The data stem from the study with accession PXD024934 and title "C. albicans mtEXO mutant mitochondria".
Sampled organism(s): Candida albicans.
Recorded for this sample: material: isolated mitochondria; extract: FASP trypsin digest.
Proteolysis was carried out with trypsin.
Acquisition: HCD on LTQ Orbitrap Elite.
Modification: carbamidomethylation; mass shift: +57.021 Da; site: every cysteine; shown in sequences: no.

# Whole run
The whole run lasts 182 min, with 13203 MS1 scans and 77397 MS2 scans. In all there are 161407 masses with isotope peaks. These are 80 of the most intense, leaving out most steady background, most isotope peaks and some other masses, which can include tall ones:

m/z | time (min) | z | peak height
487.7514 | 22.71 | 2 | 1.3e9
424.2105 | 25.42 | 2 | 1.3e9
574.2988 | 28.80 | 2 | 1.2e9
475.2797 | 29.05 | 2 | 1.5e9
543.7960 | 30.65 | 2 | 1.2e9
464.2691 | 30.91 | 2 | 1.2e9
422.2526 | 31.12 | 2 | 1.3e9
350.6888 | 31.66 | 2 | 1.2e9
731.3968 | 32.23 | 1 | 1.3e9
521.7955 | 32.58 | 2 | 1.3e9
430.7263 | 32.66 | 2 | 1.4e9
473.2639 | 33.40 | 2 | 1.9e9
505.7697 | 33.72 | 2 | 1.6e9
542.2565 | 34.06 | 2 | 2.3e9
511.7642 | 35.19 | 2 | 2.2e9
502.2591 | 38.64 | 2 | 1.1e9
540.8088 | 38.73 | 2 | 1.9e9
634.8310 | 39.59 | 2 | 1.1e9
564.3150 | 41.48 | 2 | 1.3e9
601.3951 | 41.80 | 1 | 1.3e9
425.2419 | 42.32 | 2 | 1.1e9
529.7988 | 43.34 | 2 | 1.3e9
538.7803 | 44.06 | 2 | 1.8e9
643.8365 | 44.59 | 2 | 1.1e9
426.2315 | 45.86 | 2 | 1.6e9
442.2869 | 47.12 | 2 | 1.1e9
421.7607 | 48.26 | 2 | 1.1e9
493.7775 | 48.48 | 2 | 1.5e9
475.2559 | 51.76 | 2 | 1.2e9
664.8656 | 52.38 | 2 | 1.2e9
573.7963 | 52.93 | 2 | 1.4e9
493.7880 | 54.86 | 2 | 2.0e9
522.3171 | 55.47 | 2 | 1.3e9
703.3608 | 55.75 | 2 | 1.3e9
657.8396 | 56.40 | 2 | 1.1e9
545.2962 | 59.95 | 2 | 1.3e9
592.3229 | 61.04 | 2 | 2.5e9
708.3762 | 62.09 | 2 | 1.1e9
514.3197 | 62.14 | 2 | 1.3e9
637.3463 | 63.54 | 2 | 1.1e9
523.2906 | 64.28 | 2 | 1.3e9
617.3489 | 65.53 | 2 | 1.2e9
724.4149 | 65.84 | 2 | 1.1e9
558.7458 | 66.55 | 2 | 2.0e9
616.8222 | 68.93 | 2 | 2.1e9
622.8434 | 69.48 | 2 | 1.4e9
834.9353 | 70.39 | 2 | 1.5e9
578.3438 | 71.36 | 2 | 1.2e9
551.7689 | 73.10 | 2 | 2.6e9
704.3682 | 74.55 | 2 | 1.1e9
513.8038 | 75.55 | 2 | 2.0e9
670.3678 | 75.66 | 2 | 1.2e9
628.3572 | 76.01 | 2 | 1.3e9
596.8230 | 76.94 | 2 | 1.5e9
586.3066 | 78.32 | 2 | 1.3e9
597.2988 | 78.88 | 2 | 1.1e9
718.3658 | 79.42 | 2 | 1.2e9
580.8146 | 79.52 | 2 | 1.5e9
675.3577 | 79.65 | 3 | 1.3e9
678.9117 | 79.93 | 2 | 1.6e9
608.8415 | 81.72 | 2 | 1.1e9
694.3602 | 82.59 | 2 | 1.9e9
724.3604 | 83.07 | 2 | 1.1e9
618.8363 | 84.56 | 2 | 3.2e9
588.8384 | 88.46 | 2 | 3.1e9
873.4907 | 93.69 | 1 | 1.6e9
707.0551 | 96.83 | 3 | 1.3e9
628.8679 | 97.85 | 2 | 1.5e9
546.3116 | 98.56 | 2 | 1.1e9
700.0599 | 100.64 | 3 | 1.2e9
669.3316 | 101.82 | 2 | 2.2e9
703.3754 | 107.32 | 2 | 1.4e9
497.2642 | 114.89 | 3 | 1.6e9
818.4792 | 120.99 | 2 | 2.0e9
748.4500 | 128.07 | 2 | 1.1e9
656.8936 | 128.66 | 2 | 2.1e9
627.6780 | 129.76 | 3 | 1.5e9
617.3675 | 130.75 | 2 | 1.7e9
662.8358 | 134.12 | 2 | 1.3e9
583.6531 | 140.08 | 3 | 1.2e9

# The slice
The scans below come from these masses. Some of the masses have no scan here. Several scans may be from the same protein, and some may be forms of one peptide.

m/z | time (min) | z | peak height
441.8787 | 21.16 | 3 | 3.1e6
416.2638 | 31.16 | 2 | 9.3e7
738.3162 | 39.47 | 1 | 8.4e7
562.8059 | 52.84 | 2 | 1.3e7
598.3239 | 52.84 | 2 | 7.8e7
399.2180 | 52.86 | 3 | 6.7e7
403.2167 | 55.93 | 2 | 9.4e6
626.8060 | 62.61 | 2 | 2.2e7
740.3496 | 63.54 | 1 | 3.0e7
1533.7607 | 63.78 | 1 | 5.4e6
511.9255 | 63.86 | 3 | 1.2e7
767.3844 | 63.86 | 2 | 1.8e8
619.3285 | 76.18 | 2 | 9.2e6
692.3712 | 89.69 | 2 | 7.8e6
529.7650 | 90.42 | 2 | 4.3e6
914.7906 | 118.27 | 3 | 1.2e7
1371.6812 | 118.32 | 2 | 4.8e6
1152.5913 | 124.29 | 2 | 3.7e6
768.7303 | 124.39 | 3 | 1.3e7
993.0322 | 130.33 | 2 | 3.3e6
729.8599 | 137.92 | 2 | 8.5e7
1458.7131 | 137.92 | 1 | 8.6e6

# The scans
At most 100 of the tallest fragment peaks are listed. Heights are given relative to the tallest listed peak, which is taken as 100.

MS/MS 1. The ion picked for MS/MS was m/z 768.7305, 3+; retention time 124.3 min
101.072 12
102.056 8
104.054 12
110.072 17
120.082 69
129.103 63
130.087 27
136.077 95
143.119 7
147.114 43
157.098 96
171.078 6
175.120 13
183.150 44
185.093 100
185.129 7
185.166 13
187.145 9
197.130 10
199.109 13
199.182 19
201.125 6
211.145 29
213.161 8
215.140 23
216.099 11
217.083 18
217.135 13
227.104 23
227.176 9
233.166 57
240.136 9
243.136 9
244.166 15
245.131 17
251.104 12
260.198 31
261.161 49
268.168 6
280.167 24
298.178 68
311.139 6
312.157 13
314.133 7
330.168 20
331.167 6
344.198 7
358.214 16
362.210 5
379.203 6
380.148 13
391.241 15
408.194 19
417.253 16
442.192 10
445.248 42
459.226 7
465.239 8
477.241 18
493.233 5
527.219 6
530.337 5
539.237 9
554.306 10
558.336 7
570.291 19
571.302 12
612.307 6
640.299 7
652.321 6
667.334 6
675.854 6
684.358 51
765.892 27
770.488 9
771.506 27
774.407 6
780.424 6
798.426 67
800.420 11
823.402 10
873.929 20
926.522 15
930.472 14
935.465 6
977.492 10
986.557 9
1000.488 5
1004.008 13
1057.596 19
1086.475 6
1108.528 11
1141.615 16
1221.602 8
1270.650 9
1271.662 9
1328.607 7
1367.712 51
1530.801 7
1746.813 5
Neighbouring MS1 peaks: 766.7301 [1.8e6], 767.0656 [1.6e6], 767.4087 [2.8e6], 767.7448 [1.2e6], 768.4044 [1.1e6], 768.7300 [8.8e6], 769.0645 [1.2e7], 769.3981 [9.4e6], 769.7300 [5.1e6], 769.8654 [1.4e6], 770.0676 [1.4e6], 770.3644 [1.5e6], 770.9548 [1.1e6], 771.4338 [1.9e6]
Explained peaks:
y1 +K 147.114
y2 +L 260.198
y3 +M 391.241
y4 +Y 554.306
y6 +PF 798.426
y7 +K 926.522
y9 +SQ 1141.615
y10 +E 1270.650
y11 +P 1367.712
y11^2 684.358
y12^2 +Y 765.892
y13^2 +D 823.402
y14^2 +T 873.929
y15^2 +I 930.472
y16^2 +F 1004.008
b2 +SP 185.093
b3 +I 298.178
b4 +F 445.248
b5 +I 558.336
b7 +TD 774.407
y1-H2O 129.103
y1-NH3 130.087
b3-H2O 280.167
a2 157.098
a4 417.253
a5 530.337
internal PI-CO 183.150
internal IT-CO 187.145
internal IT-H2O 197.130
internal PE-CO 199.109
internal PI 211.145
internal IT 215.140
internal SQ 216.099
internal TD 217.083
internal PF-CO 217.135
internal PE 227.104
internal IF-CO 233.166
internal PF 245.131
internal IF 261.161
internal FY 311.139
internal ITD-H2O 312.157
internal ITD 330.168
internal SQK 344.198
internal PIF 358.214
internal FIT 362.210
internal TDY 380.148
internal PFY 408.194
internal FITD 477.241
internal ITDY 493.233
internal PFYM 539.237
internal PESQK 570.291
internal PFYML 652.321
imm(Q) 101.072
imm(E) 102.056
imm(M) 104.054
imm(F) 120.082
imm(Y) 136.077
y10 iso1 1271.662
Proposed sequence: SPIFITDYPESQKPFYMLK
How sure: 0.99
Protein: Mitochondrial import inner membrane translocase subunit TIM9 (FOB64_002143, A0A8H6F4R0)

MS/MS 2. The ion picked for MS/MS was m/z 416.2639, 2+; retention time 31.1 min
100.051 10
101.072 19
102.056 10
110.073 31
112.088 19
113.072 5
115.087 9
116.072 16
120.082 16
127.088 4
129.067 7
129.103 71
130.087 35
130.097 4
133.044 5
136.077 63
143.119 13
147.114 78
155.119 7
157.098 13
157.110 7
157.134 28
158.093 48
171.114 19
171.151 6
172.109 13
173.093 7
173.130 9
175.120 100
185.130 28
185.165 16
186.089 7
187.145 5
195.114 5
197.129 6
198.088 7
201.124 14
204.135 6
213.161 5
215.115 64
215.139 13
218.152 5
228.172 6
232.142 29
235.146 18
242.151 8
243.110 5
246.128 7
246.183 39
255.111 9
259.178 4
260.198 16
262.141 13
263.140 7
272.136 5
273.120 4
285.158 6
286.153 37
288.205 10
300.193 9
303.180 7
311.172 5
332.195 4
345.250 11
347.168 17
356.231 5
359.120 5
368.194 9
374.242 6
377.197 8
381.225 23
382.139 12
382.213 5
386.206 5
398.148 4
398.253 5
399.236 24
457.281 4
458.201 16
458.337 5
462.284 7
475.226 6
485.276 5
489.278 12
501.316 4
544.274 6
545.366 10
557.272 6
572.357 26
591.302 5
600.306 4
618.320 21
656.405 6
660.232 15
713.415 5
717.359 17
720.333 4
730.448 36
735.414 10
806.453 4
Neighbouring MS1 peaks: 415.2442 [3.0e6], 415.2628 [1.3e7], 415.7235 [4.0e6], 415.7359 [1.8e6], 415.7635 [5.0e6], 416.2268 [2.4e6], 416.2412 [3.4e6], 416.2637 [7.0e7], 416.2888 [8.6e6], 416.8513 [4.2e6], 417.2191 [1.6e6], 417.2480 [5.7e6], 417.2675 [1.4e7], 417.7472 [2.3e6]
Explained peaks:
y1 +K 147.114
y2 +V 246.183
y3 +V 345.250
y4 +I 458.337
y5 +S 545.366
y7 +GQ 730.448
b2 +VG 157.098
b3 +Q 285.158
b5 +SI 485.276
y1-NH3 130.087
y2-H2O 228.172
y6-NH3 656.405
y7-NH3 713.415
a2 129.103
a5 457.281
internal GQS-H2O 255.111
internal GQS 273.120
internal SIV 300.193
internal GQSI 386.206
imm(Q) 101.072
Proposed sequence: VGQSIVVK picked at isotope +2
How sure: 0.99
Protein: Mitochondrial import inner membrane translocase subunit TIM9 (FOB64_002143, A0A8H6F4R0)

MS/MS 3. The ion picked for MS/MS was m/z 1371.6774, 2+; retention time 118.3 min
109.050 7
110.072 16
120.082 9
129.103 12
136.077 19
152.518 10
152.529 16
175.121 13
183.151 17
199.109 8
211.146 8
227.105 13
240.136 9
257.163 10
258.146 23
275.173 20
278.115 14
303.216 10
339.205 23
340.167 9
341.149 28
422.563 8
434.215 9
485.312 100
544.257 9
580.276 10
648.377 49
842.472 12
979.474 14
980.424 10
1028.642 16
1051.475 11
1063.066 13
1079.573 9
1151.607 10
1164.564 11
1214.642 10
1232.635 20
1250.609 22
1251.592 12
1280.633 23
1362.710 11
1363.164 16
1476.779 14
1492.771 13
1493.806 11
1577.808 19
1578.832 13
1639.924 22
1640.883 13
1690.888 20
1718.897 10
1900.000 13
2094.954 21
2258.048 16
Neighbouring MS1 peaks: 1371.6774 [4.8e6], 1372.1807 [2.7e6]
Explained peaks:
y2 +QK 275.173
y4 +PL 485.312
y5 +Y 648.377
y8 +TDD 979.474
y11 +GDV 1250.609
y13 +IL 1476.779
y14 +T 1577.808
y15 +I 1690.888
y22^2 1232.635
b2 +YN 278.115
b8 980.424
b9 +A 1051.475
b10 +I 1164.564
y1-H2O 129.103
y2-H2O 257.163
y2-NH3 258.146
y23-H2O^2 1280.633
internal PL-CO 183.151
internal PE-CO 199.109
internal PL 211.146
internal PE 227.105
internal PLQ 339.205
internal NPE 341.149
internal PQHA 434.215
imm(H) 110.072
imm(Y) 136.077
Proposed sequence: YNPENPQHAITILGDVTDDYPLQK picked at isotope +1
How sure: 0.90
Protein: Mitochondrial import inner membrane translocase subunit TIM9 (FOB64_002143, A0A8H6F4R0)

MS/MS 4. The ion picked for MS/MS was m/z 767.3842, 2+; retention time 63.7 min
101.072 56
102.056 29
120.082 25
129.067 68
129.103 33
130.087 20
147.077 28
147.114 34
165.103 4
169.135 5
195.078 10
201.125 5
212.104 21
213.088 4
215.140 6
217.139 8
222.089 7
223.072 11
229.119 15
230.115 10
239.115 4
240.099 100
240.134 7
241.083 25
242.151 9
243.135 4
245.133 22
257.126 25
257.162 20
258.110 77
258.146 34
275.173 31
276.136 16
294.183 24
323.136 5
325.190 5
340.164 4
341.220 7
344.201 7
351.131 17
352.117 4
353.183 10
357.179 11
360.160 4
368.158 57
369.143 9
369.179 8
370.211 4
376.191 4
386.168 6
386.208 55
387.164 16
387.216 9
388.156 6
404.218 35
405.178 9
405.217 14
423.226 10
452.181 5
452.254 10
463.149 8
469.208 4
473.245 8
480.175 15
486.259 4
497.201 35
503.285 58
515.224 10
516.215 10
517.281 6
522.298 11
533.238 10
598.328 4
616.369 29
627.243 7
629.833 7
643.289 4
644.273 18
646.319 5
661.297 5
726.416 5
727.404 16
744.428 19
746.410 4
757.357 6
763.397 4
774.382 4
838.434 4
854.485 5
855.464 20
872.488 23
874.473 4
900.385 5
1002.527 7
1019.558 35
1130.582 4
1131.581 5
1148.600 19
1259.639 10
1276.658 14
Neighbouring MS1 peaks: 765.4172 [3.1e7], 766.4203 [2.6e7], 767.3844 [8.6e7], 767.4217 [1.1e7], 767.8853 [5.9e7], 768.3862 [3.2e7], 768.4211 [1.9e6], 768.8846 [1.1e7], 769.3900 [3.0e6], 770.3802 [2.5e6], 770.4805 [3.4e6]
Explained peaks:
y1 +K 147.114
y2 +Q 275.173
y3 +E 404.218
y4 +V 503.285
y5 +I 616.369
y6 +Q 744.428
y7 +Q 872.488
y8 +F 1019.558
y9 +E 1148.600
y10 +Q 1276.658
b2 +EQ 258.110
b3 +Q 386.168
y1-H2O 129.103
y1-NH3 130.087
y2-H2O 257.162
y2-NH3 258.146
y3-H2O 386.208
y4-NH3 486.259
y6-H2O 726.416
y6-NH3 727.404
y7-H2O 854.485
y7-NH3 855.464
y8-NH3 1002.527
y9-H2O 1130.582
y9-NH3 1131.581
y10-NH3 1259.639
y10-H2O^2 629.833
b2-H2O 240.099
b2-NH3 241.083
b3-H2O 368.158
b3-NH3 369.143
b4-H2O 497.201
b5-H2O 644.273
b7-H2O 900.385
a1 102.056
a2 230.115
internal VE-CO 201.125
internal VE 229.119
internal QI 242.151
internal QQ 257.126
internal FQ 276.136
internal QIV 341.220
internal VEQ 357.179
internal QQI 370.211
internal QEF 405.178
internal FQQI 517.281
internal QQEF 533.238
imm(Q) 101.072
imm(F) 120.082
Proposed sequence: EQQEFQQIVEQK
How sure: 0.99
Protein: Mitochondrial import inner membrane translocase subunit TIM9 (FOB64_002143, A0A8H6F4R0)

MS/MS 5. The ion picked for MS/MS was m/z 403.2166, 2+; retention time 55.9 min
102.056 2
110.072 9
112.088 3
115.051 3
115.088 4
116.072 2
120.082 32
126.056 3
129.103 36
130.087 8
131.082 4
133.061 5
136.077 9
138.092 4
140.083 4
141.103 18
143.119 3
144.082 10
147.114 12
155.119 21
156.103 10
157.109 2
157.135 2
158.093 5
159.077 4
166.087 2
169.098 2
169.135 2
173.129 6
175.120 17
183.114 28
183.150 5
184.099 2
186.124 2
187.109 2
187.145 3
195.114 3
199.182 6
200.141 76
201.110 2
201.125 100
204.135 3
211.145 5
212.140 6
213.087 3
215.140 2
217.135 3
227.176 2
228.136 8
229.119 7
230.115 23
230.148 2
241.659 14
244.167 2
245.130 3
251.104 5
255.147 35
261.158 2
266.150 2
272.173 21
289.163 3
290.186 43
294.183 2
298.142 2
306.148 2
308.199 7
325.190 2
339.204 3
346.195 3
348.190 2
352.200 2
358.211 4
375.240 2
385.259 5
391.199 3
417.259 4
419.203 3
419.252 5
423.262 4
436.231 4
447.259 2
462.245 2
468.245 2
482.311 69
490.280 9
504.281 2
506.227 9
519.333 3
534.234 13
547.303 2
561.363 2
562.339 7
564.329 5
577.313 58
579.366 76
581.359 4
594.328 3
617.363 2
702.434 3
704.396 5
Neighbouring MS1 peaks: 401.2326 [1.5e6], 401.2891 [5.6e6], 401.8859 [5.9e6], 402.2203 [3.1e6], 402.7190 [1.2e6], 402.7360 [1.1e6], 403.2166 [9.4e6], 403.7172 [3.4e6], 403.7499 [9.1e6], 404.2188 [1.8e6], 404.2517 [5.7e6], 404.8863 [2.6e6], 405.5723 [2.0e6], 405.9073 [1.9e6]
Explained peaks:
y1 +R 175.120
y2 +P 272.173
y4 +AF 490.280
y5 +S 577.313
y5^2 289.163
b2 +DI 229.119
y1-H2O 157.109
y1-NH3 158.093
y2-NH3 255.147
b3-H2O 298.142
a2 201.125
internal SAF 306.148
imm(R-NH3) 112.088
imm(F) 120.082
Proposed sequence: DISAFPR
How sure: 0.30
Protein: Mitochondrial import inner membrane translocase subunit TIM9 (FOB64_002143, A0A8H6F4R0), if the peptide is right
Probable co-eluting peptide: NLPPLPR/2 at m/z 403.75, with b2 228.136, b3 325.190, y3 385.259, y4 482.311, y5 579.366

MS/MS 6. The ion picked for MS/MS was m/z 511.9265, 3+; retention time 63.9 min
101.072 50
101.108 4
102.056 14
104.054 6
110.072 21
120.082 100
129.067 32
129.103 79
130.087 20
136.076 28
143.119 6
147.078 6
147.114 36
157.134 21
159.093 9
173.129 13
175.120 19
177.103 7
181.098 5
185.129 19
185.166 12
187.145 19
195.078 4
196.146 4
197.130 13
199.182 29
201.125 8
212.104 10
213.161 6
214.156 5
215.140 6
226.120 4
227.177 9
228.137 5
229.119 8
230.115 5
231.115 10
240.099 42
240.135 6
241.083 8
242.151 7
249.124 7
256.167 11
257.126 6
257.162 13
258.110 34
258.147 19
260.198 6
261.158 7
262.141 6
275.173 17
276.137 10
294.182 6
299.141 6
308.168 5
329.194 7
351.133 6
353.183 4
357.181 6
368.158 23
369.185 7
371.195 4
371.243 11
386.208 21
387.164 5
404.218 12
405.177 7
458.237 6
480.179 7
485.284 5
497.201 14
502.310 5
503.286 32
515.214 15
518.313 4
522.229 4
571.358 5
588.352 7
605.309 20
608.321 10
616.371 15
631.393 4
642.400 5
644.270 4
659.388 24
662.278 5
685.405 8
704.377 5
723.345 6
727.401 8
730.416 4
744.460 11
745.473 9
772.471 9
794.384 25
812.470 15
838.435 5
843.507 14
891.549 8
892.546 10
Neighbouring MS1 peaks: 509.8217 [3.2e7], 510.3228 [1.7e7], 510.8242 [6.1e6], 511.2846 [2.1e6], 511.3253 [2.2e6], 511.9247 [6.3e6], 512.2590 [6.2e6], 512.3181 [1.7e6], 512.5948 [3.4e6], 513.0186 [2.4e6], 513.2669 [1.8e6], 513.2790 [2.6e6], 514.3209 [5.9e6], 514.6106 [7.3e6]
Same neutral mass as scan 4, in a different charge state and at about the same time. Shared peaks include that scan's b2, y1, y2, y3, y4 and y5.
Explained peaks:
y1 +K 147.114
y2 +Q 275.173
y3 +E 404.218
y4 +V 503.286
y5 +I 616.371
b2 +EQ 258.110
b4 +QE 515.214
b5 +F 662.278
y1-H2O 129.103
y1-NH3 130.087
y2-H2O 257.162
y2-NH3 258.147
y3-H2O 386.208
y6-NH3 727.401
b2-H2O 240.099
b2-NH3 241.083
b3-H2O 368.158
b4-H2O 497.201
b5-H2O 644.270
a1 102.056
a2 230.115
internal VEQ 357.181
internal QEF 405.177
imm(Q) 101.072
imm(K) 101.108
imm(F) 120.082
Proposed sequence: EQQEFQQIVEQK
How sure: 0.99
Protein: Mitochondrial import inner membrane translocase subunit TIM9 (FOB64_002143, A0A8H6F4R0)

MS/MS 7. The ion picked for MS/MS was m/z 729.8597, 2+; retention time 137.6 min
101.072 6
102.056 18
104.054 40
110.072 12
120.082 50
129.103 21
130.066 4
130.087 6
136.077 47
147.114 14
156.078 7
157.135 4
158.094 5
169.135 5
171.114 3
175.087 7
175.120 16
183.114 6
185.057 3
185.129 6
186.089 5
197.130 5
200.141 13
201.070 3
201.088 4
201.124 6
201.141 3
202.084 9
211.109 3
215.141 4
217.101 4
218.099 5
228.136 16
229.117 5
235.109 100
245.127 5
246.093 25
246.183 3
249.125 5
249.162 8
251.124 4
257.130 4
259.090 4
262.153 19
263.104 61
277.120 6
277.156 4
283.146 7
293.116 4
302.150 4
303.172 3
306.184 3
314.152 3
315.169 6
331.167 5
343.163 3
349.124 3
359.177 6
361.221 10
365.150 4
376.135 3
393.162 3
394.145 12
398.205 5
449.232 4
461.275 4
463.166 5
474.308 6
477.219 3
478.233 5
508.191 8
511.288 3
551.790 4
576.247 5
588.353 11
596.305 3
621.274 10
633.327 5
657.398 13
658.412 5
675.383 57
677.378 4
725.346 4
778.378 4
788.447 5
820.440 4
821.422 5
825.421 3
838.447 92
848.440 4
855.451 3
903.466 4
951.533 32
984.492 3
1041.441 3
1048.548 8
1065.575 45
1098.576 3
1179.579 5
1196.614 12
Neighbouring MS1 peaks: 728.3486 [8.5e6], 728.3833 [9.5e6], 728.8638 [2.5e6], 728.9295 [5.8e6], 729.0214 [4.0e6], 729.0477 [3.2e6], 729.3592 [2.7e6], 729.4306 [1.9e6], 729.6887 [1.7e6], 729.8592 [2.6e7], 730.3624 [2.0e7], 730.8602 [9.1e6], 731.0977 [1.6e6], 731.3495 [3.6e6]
Explained peaks:
y1 +R 175.120
y2 +S 262.153
y3 +V 361.221
y4 +L 474.308
y5 +N 588.353
y6 +S 675.383
y7 +Y 838.447
y8 +L 951.533
y9 +N 1065.575
y10 +M 1196.614
b2 +DF 263.104
b3 +M 394.145
b4 +N 508.191
b5 +L 621.274
y1-NH3 158.094
y2-NH3 245.127
y7-H2O 820.440
y7-NH3 821.422
y9-NH3 1048.548
y10-NH3 1179.579
b3-H2O 376.135
a2 235.109
internal NL-CO 200.141
internal SN 202.084
internal MN-CO 218.099
internal NL 228.136
internal MN 246.093
internal LY-CO 249.162
internal LY 277.156
internal SNL 315.169
internal MNL 359.177
internal YSN 365.150
internal FMN 393.162
internal NLYS 478.233
imm(M) 104.054
imm(F) 120.082
imm(Y) 136.077
Proposed sequence: DFMNLYSNLVSR
How sure: 0.99
Protein: Mitochondrial import inner membrane translocase subunit TIM9 (FOB64_002143, A0A8H6F4R0)

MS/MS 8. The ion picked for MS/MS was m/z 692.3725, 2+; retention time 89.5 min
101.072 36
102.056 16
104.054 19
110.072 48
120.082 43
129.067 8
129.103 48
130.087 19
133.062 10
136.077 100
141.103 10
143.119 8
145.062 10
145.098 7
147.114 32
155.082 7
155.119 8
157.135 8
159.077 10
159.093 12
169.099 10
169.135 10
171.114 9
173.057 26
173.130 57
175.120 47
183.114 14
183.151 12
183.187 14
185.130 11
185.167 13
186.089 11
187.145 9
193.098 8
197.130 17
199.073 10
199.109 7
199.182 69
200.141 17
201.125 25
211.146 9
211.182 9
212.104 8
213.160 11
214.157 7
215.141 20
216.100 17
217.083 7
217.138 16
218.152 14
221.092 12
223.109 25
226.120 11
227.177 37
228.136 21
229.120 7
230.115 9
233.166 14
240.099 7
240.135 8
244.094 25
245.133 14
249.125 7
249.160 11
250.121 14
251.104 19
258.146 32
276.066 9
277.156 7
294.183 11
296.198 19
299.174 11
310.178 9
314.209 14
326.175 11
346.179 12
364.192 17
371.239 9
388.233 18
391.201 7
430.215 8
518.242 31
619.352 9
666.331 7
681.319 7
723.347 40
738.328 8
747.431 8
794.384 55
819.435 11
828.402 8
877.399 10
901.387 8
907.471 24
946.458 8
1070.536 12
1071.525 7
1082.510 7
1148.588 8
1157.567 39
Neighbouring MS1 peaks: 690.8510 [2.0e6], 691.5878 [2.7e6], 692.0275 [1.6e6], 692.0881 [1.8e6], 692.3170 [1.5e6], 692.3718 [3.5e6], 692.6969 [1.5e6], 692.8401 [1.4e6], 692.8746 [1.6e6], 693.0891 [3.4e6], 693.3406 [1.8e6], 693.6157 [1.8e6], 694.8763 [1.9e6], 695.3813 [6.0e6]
Explained peaks:
y1 +R 175.120
y3 +NV 388.233
y5 +YD 666.331
y6 +G 723.347
y7 +A 794.384
y8 +L 907.471
y9 +Y 1070.536
y10 +S 1157.567
b2 +LI 227.177
b3 +S 314.209
b3-H2O 296.198
a2 199.182
internal ISY-H2O 346.179
internal ISY 364.192
imm(Y) 136.077
Proposed sequence: LISYLAGYDNVR
How sure: 0.99
Protein: Mitochondrial import inner membrane translocase subunit TIM9 (FOB64_002143, A0A8H6F4R0)

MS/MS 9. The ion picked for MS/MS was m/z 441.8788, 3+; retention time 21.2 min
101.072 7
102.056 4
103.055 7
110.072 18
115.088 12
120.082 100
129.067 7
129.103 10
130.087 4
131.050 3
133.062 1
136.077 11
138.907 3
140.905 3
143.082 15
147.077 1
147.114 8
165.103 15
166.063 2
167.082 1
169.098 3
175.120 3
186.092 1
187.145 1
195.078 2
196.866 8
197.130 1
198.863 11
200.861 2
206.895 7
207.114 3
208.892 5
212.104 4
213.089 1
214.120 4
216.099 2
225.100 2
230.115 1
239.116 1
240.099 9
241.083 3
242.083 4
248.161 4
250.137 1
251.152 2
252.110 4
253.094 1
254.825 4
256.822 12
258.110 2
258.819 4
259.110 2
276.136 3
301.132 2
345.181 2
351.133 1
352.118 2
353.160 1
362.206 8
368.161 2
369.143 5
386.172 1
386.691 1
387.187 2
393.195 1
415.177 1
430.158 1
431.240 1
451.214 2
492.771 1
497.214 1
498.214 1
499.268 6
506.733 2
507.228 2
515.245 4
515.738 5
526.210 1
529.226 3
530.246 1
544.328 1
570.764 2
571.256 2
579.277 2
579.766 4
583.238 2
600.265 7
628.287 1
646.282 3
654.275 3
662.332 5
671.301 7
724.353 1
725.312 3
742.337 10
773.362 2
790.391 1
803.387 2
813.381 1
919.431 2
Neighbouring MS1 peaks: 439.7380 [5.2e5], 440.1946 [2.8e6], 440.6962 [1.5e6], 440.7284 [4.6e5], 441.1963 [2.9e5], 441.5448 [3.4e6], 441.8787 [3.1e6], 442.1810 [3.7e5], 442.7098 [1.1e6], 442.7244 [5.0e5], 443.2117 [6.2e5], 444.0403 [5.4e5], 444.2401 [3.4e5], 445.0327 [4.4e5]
Explained peaks:
y1 +K 147.114
y2 +T 248.161
y3 +N 362.206
y4 +H 499.268
y4^2 250.137
y5 +Y 662.332
y6 +Q 790.391
y7 +E 919.431
b2 +FQ 276.136
y1-H2O 129.103
y1-NH3 130.087
y3-NH3 345.181
y6-NH3 773.362
y6-H2O^2 386.691
y6-NH3^2 387.187
y7-H2O^2 451.214
y8-H2O^2 515.245
y8-NH3^2 515.738
y9-H2O^2 579.277
y9-NH3^2 579.766
b2-NH3 259.110
b8-H2O^2 529.226
internal NT 216.099
internal QE-CO 230.115
internal QE-H2O 240.099
internal HN 252.110
internal QE 258.110
internal YH 301.132
internal HNT 353.160
internal QQE-H2O 368.161
internal QQE 386.172
internal YHN 415.177
imm(Q) 101.072
imm(E) 102.056
imm(H) 110.072
imm(F) 120.082
imm(Y) 136.077
Proposed sequence: FQQEQYHNTK picked at isotope +1
How sure: 0.99
Protein: Uncharacterized protein (CAALFM_C105790WA, A0A1D8PDP5)

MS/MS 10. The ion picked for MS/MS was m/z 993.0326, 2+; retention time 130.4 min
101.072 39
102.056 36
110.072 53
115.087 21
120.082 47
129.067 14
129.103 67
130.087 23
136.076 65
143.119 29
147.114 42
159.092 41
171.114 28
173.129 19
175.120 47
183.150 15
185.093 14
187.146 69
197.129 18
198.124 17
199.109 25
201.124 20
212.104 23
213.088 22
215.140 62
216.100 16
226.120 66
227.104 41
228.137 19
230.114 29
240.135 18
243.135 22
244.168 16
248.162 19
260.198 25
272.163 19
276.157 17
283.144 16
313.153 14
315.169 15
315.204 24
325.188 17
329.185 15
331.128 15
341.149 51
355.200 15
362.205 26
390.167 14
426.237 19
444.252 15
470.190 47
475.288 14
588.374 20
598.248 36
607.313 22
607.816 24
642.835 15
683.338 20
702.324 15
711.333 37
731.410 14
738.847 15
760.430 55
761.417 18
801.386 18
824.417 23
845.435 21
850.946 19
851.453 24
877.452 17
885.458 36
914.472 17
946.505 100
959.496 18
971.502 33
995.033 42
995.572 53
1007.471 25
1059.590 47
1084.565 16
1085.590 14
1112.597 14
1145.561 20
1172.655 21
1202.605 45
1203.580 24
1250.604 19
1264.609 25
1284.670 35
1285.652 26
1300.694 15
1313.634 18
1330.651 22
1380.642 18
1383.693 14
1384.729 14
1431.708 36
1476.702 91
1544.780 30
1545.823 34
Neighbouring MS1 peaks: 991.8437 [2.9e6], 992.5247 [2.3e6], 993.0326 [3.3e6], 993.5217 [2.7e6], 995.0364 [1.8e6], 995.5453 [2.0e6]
Explained peaks:
y1 +K 147.114
y2 +L 260.198
y5 +SLQ 588.374
y7 +GD 760.430
y8 +W 946.505
y9 +I 1059.590
y15^2 885.458
b2 +TL 215.140
y1-H2O 129.103
y1-NH3 130.087
b2-H2O 197.129
a2 187.146
internal SLQ 329.185
internal PQD 341.149
internal PQDE 470.190
internal PQDEQ 598.248
internal PQDEQL 711.333
imm(Q) 101.072
imm(E) 102.056
imm(W) 159.092
Proposed sequence: TLPQDEQLIWGDSLQLK picked at isotope +1
How sure: 0.98
Protein: Mitochondrial import inner membrane translocase subunit TIM9 (FOB64_002143, A0A8H6F4R0)

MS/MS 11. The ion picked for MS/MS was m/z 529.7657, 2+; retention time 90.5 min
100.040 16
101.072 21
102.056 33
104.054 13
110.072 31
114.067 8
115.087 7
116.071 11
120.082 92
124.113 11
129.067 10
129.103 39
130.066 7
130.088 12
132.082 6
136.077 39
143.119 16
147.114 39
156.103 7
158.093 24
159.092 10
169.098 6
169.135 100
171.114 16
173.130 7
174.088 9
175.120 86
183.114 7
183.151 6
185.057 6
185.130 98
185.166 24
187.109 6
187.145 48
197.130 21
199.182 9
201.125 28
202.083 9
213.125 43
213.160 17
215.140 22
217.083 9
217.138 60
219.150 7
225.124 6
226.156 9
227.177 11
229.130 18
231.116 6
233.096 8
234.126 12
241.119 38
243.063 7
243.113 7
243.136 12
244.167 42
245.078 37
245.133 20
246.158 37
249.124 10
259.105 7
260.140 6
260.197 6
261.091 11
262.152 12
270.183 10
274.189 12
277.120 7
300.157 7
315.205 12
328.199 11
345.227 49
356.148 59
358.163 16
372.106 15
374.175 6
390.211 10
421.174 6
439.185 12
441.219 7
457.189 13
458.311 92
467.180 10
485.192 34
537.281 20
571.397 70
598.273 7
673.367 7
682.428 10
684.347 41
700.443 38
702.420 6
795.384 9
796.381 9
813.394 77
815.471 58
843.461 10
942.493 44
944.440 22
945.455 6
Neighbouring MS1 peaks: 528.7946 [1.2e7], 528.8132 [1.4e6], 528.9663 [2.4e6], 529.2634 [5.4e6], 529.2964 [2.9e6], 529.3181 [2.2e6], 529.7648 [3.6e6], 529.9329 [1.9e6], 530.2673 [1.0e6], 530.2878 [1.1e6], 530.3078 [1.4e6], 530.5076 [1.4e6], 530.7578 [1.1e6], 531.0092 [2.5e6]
Explained peaks:
y1 +R 175.120
y2 +S 262.152
y3 +Q 390.211
y4 +F 537.281
y5 +F 684.347
y6 +E 813.394
y7 +M 944.440
b2 +LM 245.133
b3 +E 374.175
b6 +FFQ 796.381
y1-NH3 158.093
y4-H2O^2 260.140
y6-H2O 795.384
a2 217.138
imm(Q) 101.072
imm(E) 102.056
imm(M) 104.054
imm(F) 120.082
Proposed sequence: LMEFFQSR picked at isotope +1
How sure: 0.99
Protein: Mitochondrial import inner membrane translocase subunit TIM9 (FOB64_002143, A0A8H6F4R0)

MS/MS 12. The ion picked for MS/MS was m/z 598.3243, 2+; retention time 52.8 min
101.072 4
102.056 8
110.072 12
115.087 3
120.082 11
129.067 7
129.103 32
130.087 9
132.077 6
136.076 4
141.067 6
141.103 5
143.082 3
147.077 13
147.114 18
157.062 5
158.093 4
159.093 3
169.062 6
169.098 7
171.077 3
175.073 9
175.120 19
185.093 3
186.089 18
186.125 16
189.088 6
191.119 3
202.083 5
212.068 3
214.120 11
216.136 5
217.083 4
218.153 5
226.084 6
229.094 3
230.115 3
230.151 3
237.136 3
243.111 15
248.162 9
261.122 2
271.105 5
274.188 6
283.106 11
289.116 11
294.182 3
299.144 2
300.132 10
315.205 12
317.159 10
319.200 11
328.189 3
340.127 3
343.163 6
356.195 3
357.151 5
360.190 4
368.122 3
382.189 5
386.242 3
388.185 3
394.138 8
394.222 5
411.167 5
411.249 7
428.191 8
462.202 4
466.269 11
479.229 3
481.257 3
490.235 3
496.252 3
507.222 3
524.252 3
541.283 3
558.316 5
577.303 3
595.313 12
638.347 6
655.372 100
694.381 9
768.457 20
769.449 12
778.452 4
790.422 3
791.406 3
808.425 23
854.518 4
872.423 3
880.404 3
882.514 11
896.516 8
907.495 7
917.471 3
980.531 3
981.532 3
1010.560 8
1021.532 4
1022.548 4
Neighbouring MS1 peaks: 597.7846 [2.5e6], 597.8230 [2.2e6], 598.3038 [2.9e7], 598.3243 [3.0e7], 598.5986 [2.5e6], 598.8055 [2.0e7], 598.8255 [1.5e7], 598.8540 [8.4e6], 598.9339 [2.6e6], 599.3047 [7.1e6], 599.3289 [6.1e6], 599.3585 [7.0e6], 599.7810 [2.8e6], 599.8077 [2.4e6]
Explained peaks:
y1 +R 175.120
y2 +V 274.188
y3 +H 411.249
y4 +F 558.316
y5 +P 655.372
y5^2 328.189
y6 +L 768.457
y7 +Q 896.516
y8 +N 1010.560
b2 +AN 186.089
b3 +N 300.132
b4 +Q 428.191
b9 1021.532
y3-NH3 394.222
y5-NH3 638.347
b2-NH3 169.062
b3-NH3 283.106
b4-NH3 411.167
b5-NH3 524.252
a2 158.093
internal NQL 356.195
internal NNQ 357.151
internal PFH 382.189
internal PFHV 481.257
imm(Q) 101.072
imm(H) 110.072
imm(F) 120.082
Proposed sequence: ANNQLPFHVR
How sure: 0.99
Protein: Uncharacterized protein (CAALFM_C105790WA, A0A1D8PDP5)
Probable co-eluting peptide: SSNVNVEFATK/2 at m/z 598.30, with y1 147.114, b2 175.073, y2 248.162, b3 289.116, y3 319.200, b4 388.185, y4 466.269, y5 595.313, y6 694.381, y7 808.425, y8 907.495

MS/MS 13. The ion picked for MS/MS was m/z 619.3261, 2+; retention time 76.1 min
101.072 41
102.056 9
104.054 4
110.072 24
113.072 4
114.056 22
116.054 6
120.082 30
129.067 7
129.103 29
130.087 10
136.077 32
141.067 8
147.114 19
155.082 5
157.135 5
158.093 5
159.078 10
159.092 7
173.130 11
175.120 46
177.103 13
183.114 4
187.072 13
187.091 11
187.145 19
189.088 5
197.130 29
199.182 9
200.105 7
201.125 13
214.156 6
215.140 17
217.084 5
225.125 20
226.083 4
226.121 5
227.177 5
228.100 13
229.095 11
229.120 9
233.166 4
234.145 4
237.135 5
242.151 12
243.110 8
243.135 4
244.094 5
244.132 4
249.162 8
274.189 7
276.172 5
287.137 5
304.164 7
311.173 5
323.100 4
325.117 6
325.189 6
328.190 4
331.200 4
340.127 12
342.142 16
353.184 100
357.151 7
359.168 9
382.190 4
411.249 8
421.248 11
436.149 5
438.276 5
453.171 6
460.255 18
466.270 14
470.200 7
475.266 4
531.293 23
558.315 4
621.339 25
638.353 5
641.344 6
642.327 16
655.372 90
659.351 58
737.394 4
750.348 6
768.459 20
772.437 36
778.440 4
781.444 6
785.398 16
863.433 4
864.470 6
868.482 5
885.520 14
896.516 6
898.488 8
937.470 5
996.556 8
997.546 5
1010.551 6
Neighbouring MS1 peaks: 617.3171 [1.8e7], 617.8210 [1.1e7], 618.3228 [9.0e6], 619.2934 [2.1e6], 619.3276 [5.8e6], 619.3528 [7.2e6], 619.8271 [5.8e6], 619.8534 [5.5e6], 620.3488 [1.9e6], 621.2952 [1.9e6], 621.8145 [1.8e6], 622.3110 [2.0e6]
Against scan 12, the neutral mass is about 42.00 Da heavier. The peaks in common include that scan's y2, y3, y4, y5, y5^2, y6, y7 and y8. Shifted by that mass: scan 12's b2 to 228.100, b3 to 342.142, b4 to 470.200.
Explained peaks:
y1 +R 175.120
y2 +V 274.189
y3 +H 411.249
y4 +F 558.315
y5 +P 655.372
y5^2 328.190
y6 +L 768.459
y7 +Q 896.516
y8 +N 1010.551
b1 +[Acetyl]-A 114.056
b2 +N 228.100
b3 +N 342.142
b4 +Q 470.200
y1-NH3 158.093
b3-NH3 325.117
b4-NH3 453.171
a2 200.105
internal PFH 382.190
imm(Q) 101.072
imm(H) 110.072
imm(F) 120.082
Proposed sequence: [Acetyl]-ANNQLPFHVR
How sure: 0.99
Protein: Uncharacterized protein (CAALFM_C105790WA, A0A1D8PDP5)

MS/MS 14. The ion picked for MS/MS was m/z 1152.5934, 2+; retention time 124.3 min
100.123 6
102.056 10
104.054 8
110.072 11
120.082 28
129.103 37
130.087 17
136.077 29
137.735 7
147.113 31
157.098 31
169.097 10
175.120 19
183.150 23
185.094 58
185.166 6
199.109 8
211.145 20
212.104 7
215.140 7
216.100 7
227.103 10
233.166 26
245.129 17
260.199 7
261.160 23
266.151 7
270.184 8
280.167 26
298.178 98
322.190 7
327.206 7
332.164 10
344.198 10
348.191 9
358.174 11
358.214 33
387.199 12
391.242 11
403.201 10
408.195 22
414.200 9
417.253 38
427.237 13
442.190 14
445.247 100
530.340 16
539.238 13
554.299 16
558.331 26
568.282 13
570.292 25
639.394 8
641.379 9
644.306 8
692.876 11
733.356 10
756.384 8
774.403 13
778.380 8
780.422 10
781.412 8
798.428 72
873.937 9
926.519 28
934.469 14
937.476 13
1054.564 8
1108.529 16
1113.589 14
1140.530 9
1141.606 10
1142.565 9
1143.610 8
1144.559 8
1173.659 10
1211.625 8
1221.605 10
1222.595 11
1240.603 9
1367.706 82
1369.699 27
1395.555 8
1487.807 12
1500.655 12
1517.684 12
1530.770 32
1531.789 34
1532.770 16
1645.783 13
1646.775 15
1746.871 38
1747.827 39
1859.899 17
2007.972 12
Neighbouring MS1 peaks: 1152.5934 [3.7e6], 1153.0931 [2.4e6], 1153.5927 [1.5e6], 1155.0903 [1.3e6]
Same neutral mass as scan 1, at another charge and at about the same time. Recurring here: scan 1's y2, y3, y4, y6, y7, y9, y11 and y14^2.
Explained peaks:
y1 +K 147.113
y2 +L 260.199
y3 +M 391.242
y4 +Y 554.299
y6 +PF 798.428
y7 +K 926.519
y8 +Q 1054.564
y9 +S 1141.606
y11 +PE 1367.706
y12 +Y 1530.770
y13 +D 1645.783
y14 +T 1746.871
y14^2 873.937
y15 +I 1859.899
b2 +SP 185.094
b3 +I 298.178
b4 +F 445.247
b5 +I 558.331
b7 +TD 774.403
b8 +Y 937.476
y1-H2O 129.103
y1-NH3 130.087
b3-H2O 280.167
b4-H2O 427.237
b7-H2O 756.384
a2 157.098
a3 270.184
a4 417.253
internal PI-CO 183.150
internal PE-CO 199.109
internal PI 211.145
internal IT 215.140
internal SQ 216.100
internal PE 227.103
internal IF-CO 233.166
internal PF 245.129
internal IF 261.160
internal PIF 358.214
internal PFY 408.195
internal PFYM 539.238
internal PESQK 570.292
imm(E) 102.056
imm(M) 104.054
imm(F) 120.082
imm(Y) 136.077
y13 iso1 1646.775
Proposed sequence: SPIFITDYPESQKPFYMLK
How sure: 0.99
Protein: Mitochondrial import inner membrane translocase subunit TIM9 (FOB64_002143, A0A8H6F4R0)

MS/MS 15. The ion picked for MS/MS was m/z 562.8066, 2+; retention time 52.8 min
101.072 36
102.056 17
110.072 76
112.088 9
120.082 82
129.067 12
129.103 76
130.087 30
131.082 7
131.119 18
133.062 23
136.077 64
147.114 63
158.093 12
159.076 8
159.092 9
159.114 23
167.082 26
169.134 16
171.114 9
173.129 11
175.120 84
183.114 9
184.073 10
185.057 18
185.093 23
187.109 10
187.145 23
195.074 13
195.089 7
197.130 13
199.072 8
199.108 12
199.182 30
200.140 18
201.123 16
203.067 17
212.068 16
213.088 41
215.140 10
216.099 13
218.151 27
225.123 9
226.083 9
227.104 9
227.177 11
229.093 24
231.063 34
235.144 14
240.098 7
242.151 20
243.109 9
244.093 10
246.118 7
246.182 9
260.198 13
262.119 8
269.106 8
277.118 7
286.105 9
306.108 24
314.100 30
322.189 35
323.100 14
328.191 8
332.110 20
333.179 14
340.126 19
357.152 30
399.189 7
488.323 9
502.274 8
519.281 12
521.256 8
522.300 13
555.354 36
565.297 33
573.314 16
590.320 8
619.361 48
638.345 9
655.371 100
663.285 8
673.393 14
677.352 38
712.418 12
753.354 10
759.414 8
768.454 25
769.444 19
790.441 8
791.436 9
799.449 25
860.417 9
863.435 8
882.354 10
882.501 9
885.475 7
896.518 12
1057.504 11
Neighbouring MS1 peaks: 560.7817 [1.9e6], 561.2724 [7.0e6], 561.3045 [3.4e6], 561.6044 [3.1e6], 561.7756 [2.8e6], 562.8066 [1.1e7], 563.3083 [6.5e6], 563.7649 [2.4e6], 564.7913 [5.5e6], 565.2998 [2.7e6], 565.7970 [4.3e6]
Relative to scan 12, this peptide measures about 71.04 Da lighter. The two peak together, so the shorter may have broken off the longer in the ion source. Recurring here: scan 12's y1, y5, y5^2, y6 and y7. Shifted by that mass: that scan's b3 to 229.093 (b2 here), b4 to 357.152 (b3 here).
Explained peaks:
y1 +R 175.120
y5 655.371
y5^2 328.191
y6 +L 768.454
y7 +Q 896.518
b2 +NN 229.093
b3 +Q 357.152
y1-NH3 158.093
y5-NH3 638.345
b2-NH3 212.068
b3-NH3 340.126
imm(Q) 101.072
imm(H) 110.072
imm(R-NH3) 112.088
imm(F) 120.082
Proposed sequence: NNQLPFHVR
How sure: 0.95
Protein: Uncharacterized protein (CAALFM_C105790WA, A0A1D8PDP5)

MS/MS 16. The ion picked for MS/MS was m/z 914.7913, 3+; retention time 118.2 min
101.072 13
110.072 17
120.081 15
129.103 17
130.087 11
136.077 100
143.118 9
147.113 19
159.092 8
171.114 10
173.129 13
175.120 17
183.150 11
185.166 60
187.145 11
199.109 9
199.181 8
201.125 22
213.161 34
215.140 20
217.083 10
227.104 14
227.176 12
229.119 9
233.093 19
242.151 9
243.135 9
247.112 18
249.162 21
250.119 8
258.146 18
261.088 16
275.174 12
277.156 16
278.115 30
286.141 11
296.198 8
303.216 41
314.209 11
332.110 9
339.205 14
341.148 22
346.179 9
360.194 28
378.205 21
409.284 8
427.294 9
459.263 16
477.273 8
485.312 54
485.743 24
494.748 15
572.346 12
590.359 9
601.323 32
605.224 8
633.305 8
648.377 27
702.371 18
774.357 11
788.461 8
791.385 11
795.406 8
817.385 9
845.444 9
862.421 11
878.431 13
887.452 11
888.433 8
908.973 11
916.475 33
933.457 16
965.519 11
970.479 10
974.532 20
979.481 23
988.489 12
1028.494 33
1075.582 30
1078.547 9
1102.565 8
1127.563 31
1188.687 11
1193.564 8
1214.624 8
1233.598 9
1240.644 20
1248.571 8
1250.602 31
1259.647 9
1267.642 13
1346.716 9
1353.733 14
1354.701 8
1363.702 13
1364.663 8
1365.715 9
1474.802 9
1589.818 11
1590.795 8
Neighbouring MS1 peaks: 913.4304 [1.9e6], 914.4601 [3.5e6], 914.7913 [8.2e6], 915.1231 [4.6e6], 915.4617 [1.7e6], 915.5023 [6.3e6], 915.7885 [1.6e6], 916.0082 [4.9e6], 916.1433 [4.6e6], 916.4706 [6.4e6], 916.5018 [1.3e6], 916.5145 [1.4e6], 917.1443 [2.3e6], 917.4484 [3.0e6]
Explained peaks:
y1 +K 147.113
y2 +Q 275.174
y4 +PL 485.312
y5 +Y 648.377
y7 +DD 878.431
y8 +T 979.481
y9 +V 1078.547
y11 +GD 1250.602
b2 +YN 278.115
b11^2 633.305
y1-H2O 129.103
y1-NH3 130.087
y2-NH3 258.146
b2-NH3 261.088
b11-NH3 1248.571
a2 250.119
internal LGD 286.141
internal TDD 332.110
internal PLQ 339.205
internal NPE 341.148
imm(Q) 101.072
imm(H) 110.072
imm(Y) 136.077
Proposed sequence: YNPENPQHAITILGDVTDDYPLQK picked at isotope +1
How sure: 0.90
Protein: Mitochondrial import inner membrane translocase subunit TIM9 (FOB64_002143, A0A8H6F4R0)

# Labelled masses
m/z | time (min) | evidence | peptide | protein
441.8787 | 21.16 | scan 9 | FQQEQYHNTK picked at isotope +1 | Uncharacterized protein (A0A1D8PDP5)
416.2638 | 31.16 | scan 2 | VGQSIVVK picked at isotope +2 | Mitochondrial import inner membrane translocase subunit TIM9 (A0A8H6F4R0)
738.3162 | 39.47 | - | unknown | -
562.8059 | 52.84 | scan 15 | NNQLPFHVR | Uncharacterized protein (A0A1D8PDP5)
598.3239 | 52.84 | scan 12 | ANNQLPFHVR | Uncharacterized protein (A0A1D8PDP5)
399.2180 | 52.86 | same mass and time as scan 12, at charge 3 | ANNQLPFHVR | Uncharacterized protein (A0A1D8PDP5)
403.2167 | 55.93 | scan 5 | DISAFPR (only a guess) | Mitochondrial import inner membrane translocase subunit TIM9 (A0A8H6F4R0), if the peptide is right
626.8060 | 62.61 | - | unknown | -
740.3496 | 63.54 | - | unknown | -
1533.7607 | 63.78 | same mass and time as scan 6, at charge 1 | EQQEFQQIVEQK | Mitochondrial import inner membrane translocase subunit TIM9 (A0A8H6F4R0)
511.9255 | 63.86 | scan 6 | EQQEFQQIVEQK | Mitochondrial import inner membrane translocase subunit TIM9 (A0A8H6F4R0)
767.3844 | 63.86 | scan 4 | EQQEFQQIVEQK | Mitochondrial import inner membrane translocase subunit TIM9 (A0A8H6F4R0)
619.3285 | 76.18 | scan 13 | [Acetyl]-ANNQLPFHVR | Uncharacterized protein (A0A1D8PDP5)
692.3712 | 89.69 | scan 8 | LISYLAGYDNVR | Mitochondrial import inner membrane translocase subunit TIM9 (A0A8H6F4R0)
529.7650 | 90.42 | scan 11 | LMEFFQSR picked at isotope +1 | Mitochondrial import inner membrane translocase subunit TIM9 (A0A8H6F4R0)
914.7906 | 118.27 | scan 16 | YNPENPQHAITILGDVTDDYPLQK picked at isotope +1 | Mitochondrial import inner membrane translocase subunit TIM9 (A0A8H6F4R0)
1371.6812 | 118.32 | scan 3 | YNPENPQHAITILGDVTDDYPLQK picked at isotope +1 | Mitochondrial import inner membrane translocase subunit TIM9 (A0A8H6F4R0)
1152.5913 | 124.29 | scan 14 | SPIFITDYPESQKPFYMLK | Mitochondrial import inner membrane translocase subunit TIM9 (A0A8H6F4R0)
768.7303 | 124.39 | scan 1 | SPIFITDYPESQKPFYMLK | Mitochondrial import inner membrane translocase subunit TIM9 (A0A8H6F4R0)
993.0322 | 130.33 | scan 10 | TLPQDEQLIWGDSLQLK picked at isotope +1 | Mitochondrial import inner membrane translocase subunit TIM9 (A0A8H6F4R0)
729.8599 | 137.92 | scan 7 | DFMNLYSNLVSR | Mitochondrial import inner membrane translocase subunit TIM9 (A0A8H6F4R0)
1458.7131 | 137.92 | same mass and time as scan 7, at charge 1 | DFMNLYSNLVSR | Mitochondrial import inner membrane translocase subunit TIM9 (A0A8H6F4R0)

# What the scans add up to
- Scans 1, 2, 3, 4, 6, 7, 8, 10, 11, 14 and 16: 8 peptides of Mitochondrial import inner membrane translocase subunit TIM9 (FOB64_002143, A0A8H6F4R0). These scans cover residues 86-93, 109-132, 167-174, 343-359, 368-386, 461-472, 487-498 and 502-513 of its 566 residues. Scan 5 may belong here too.
- Scans 9, 12, 13 and 15: 3 peptides of Uncharacterized protein (CAALFM_C105790WA, A0A1D8PDP5). These scans cover residues 2-11 and 55-64 of its 69 residues.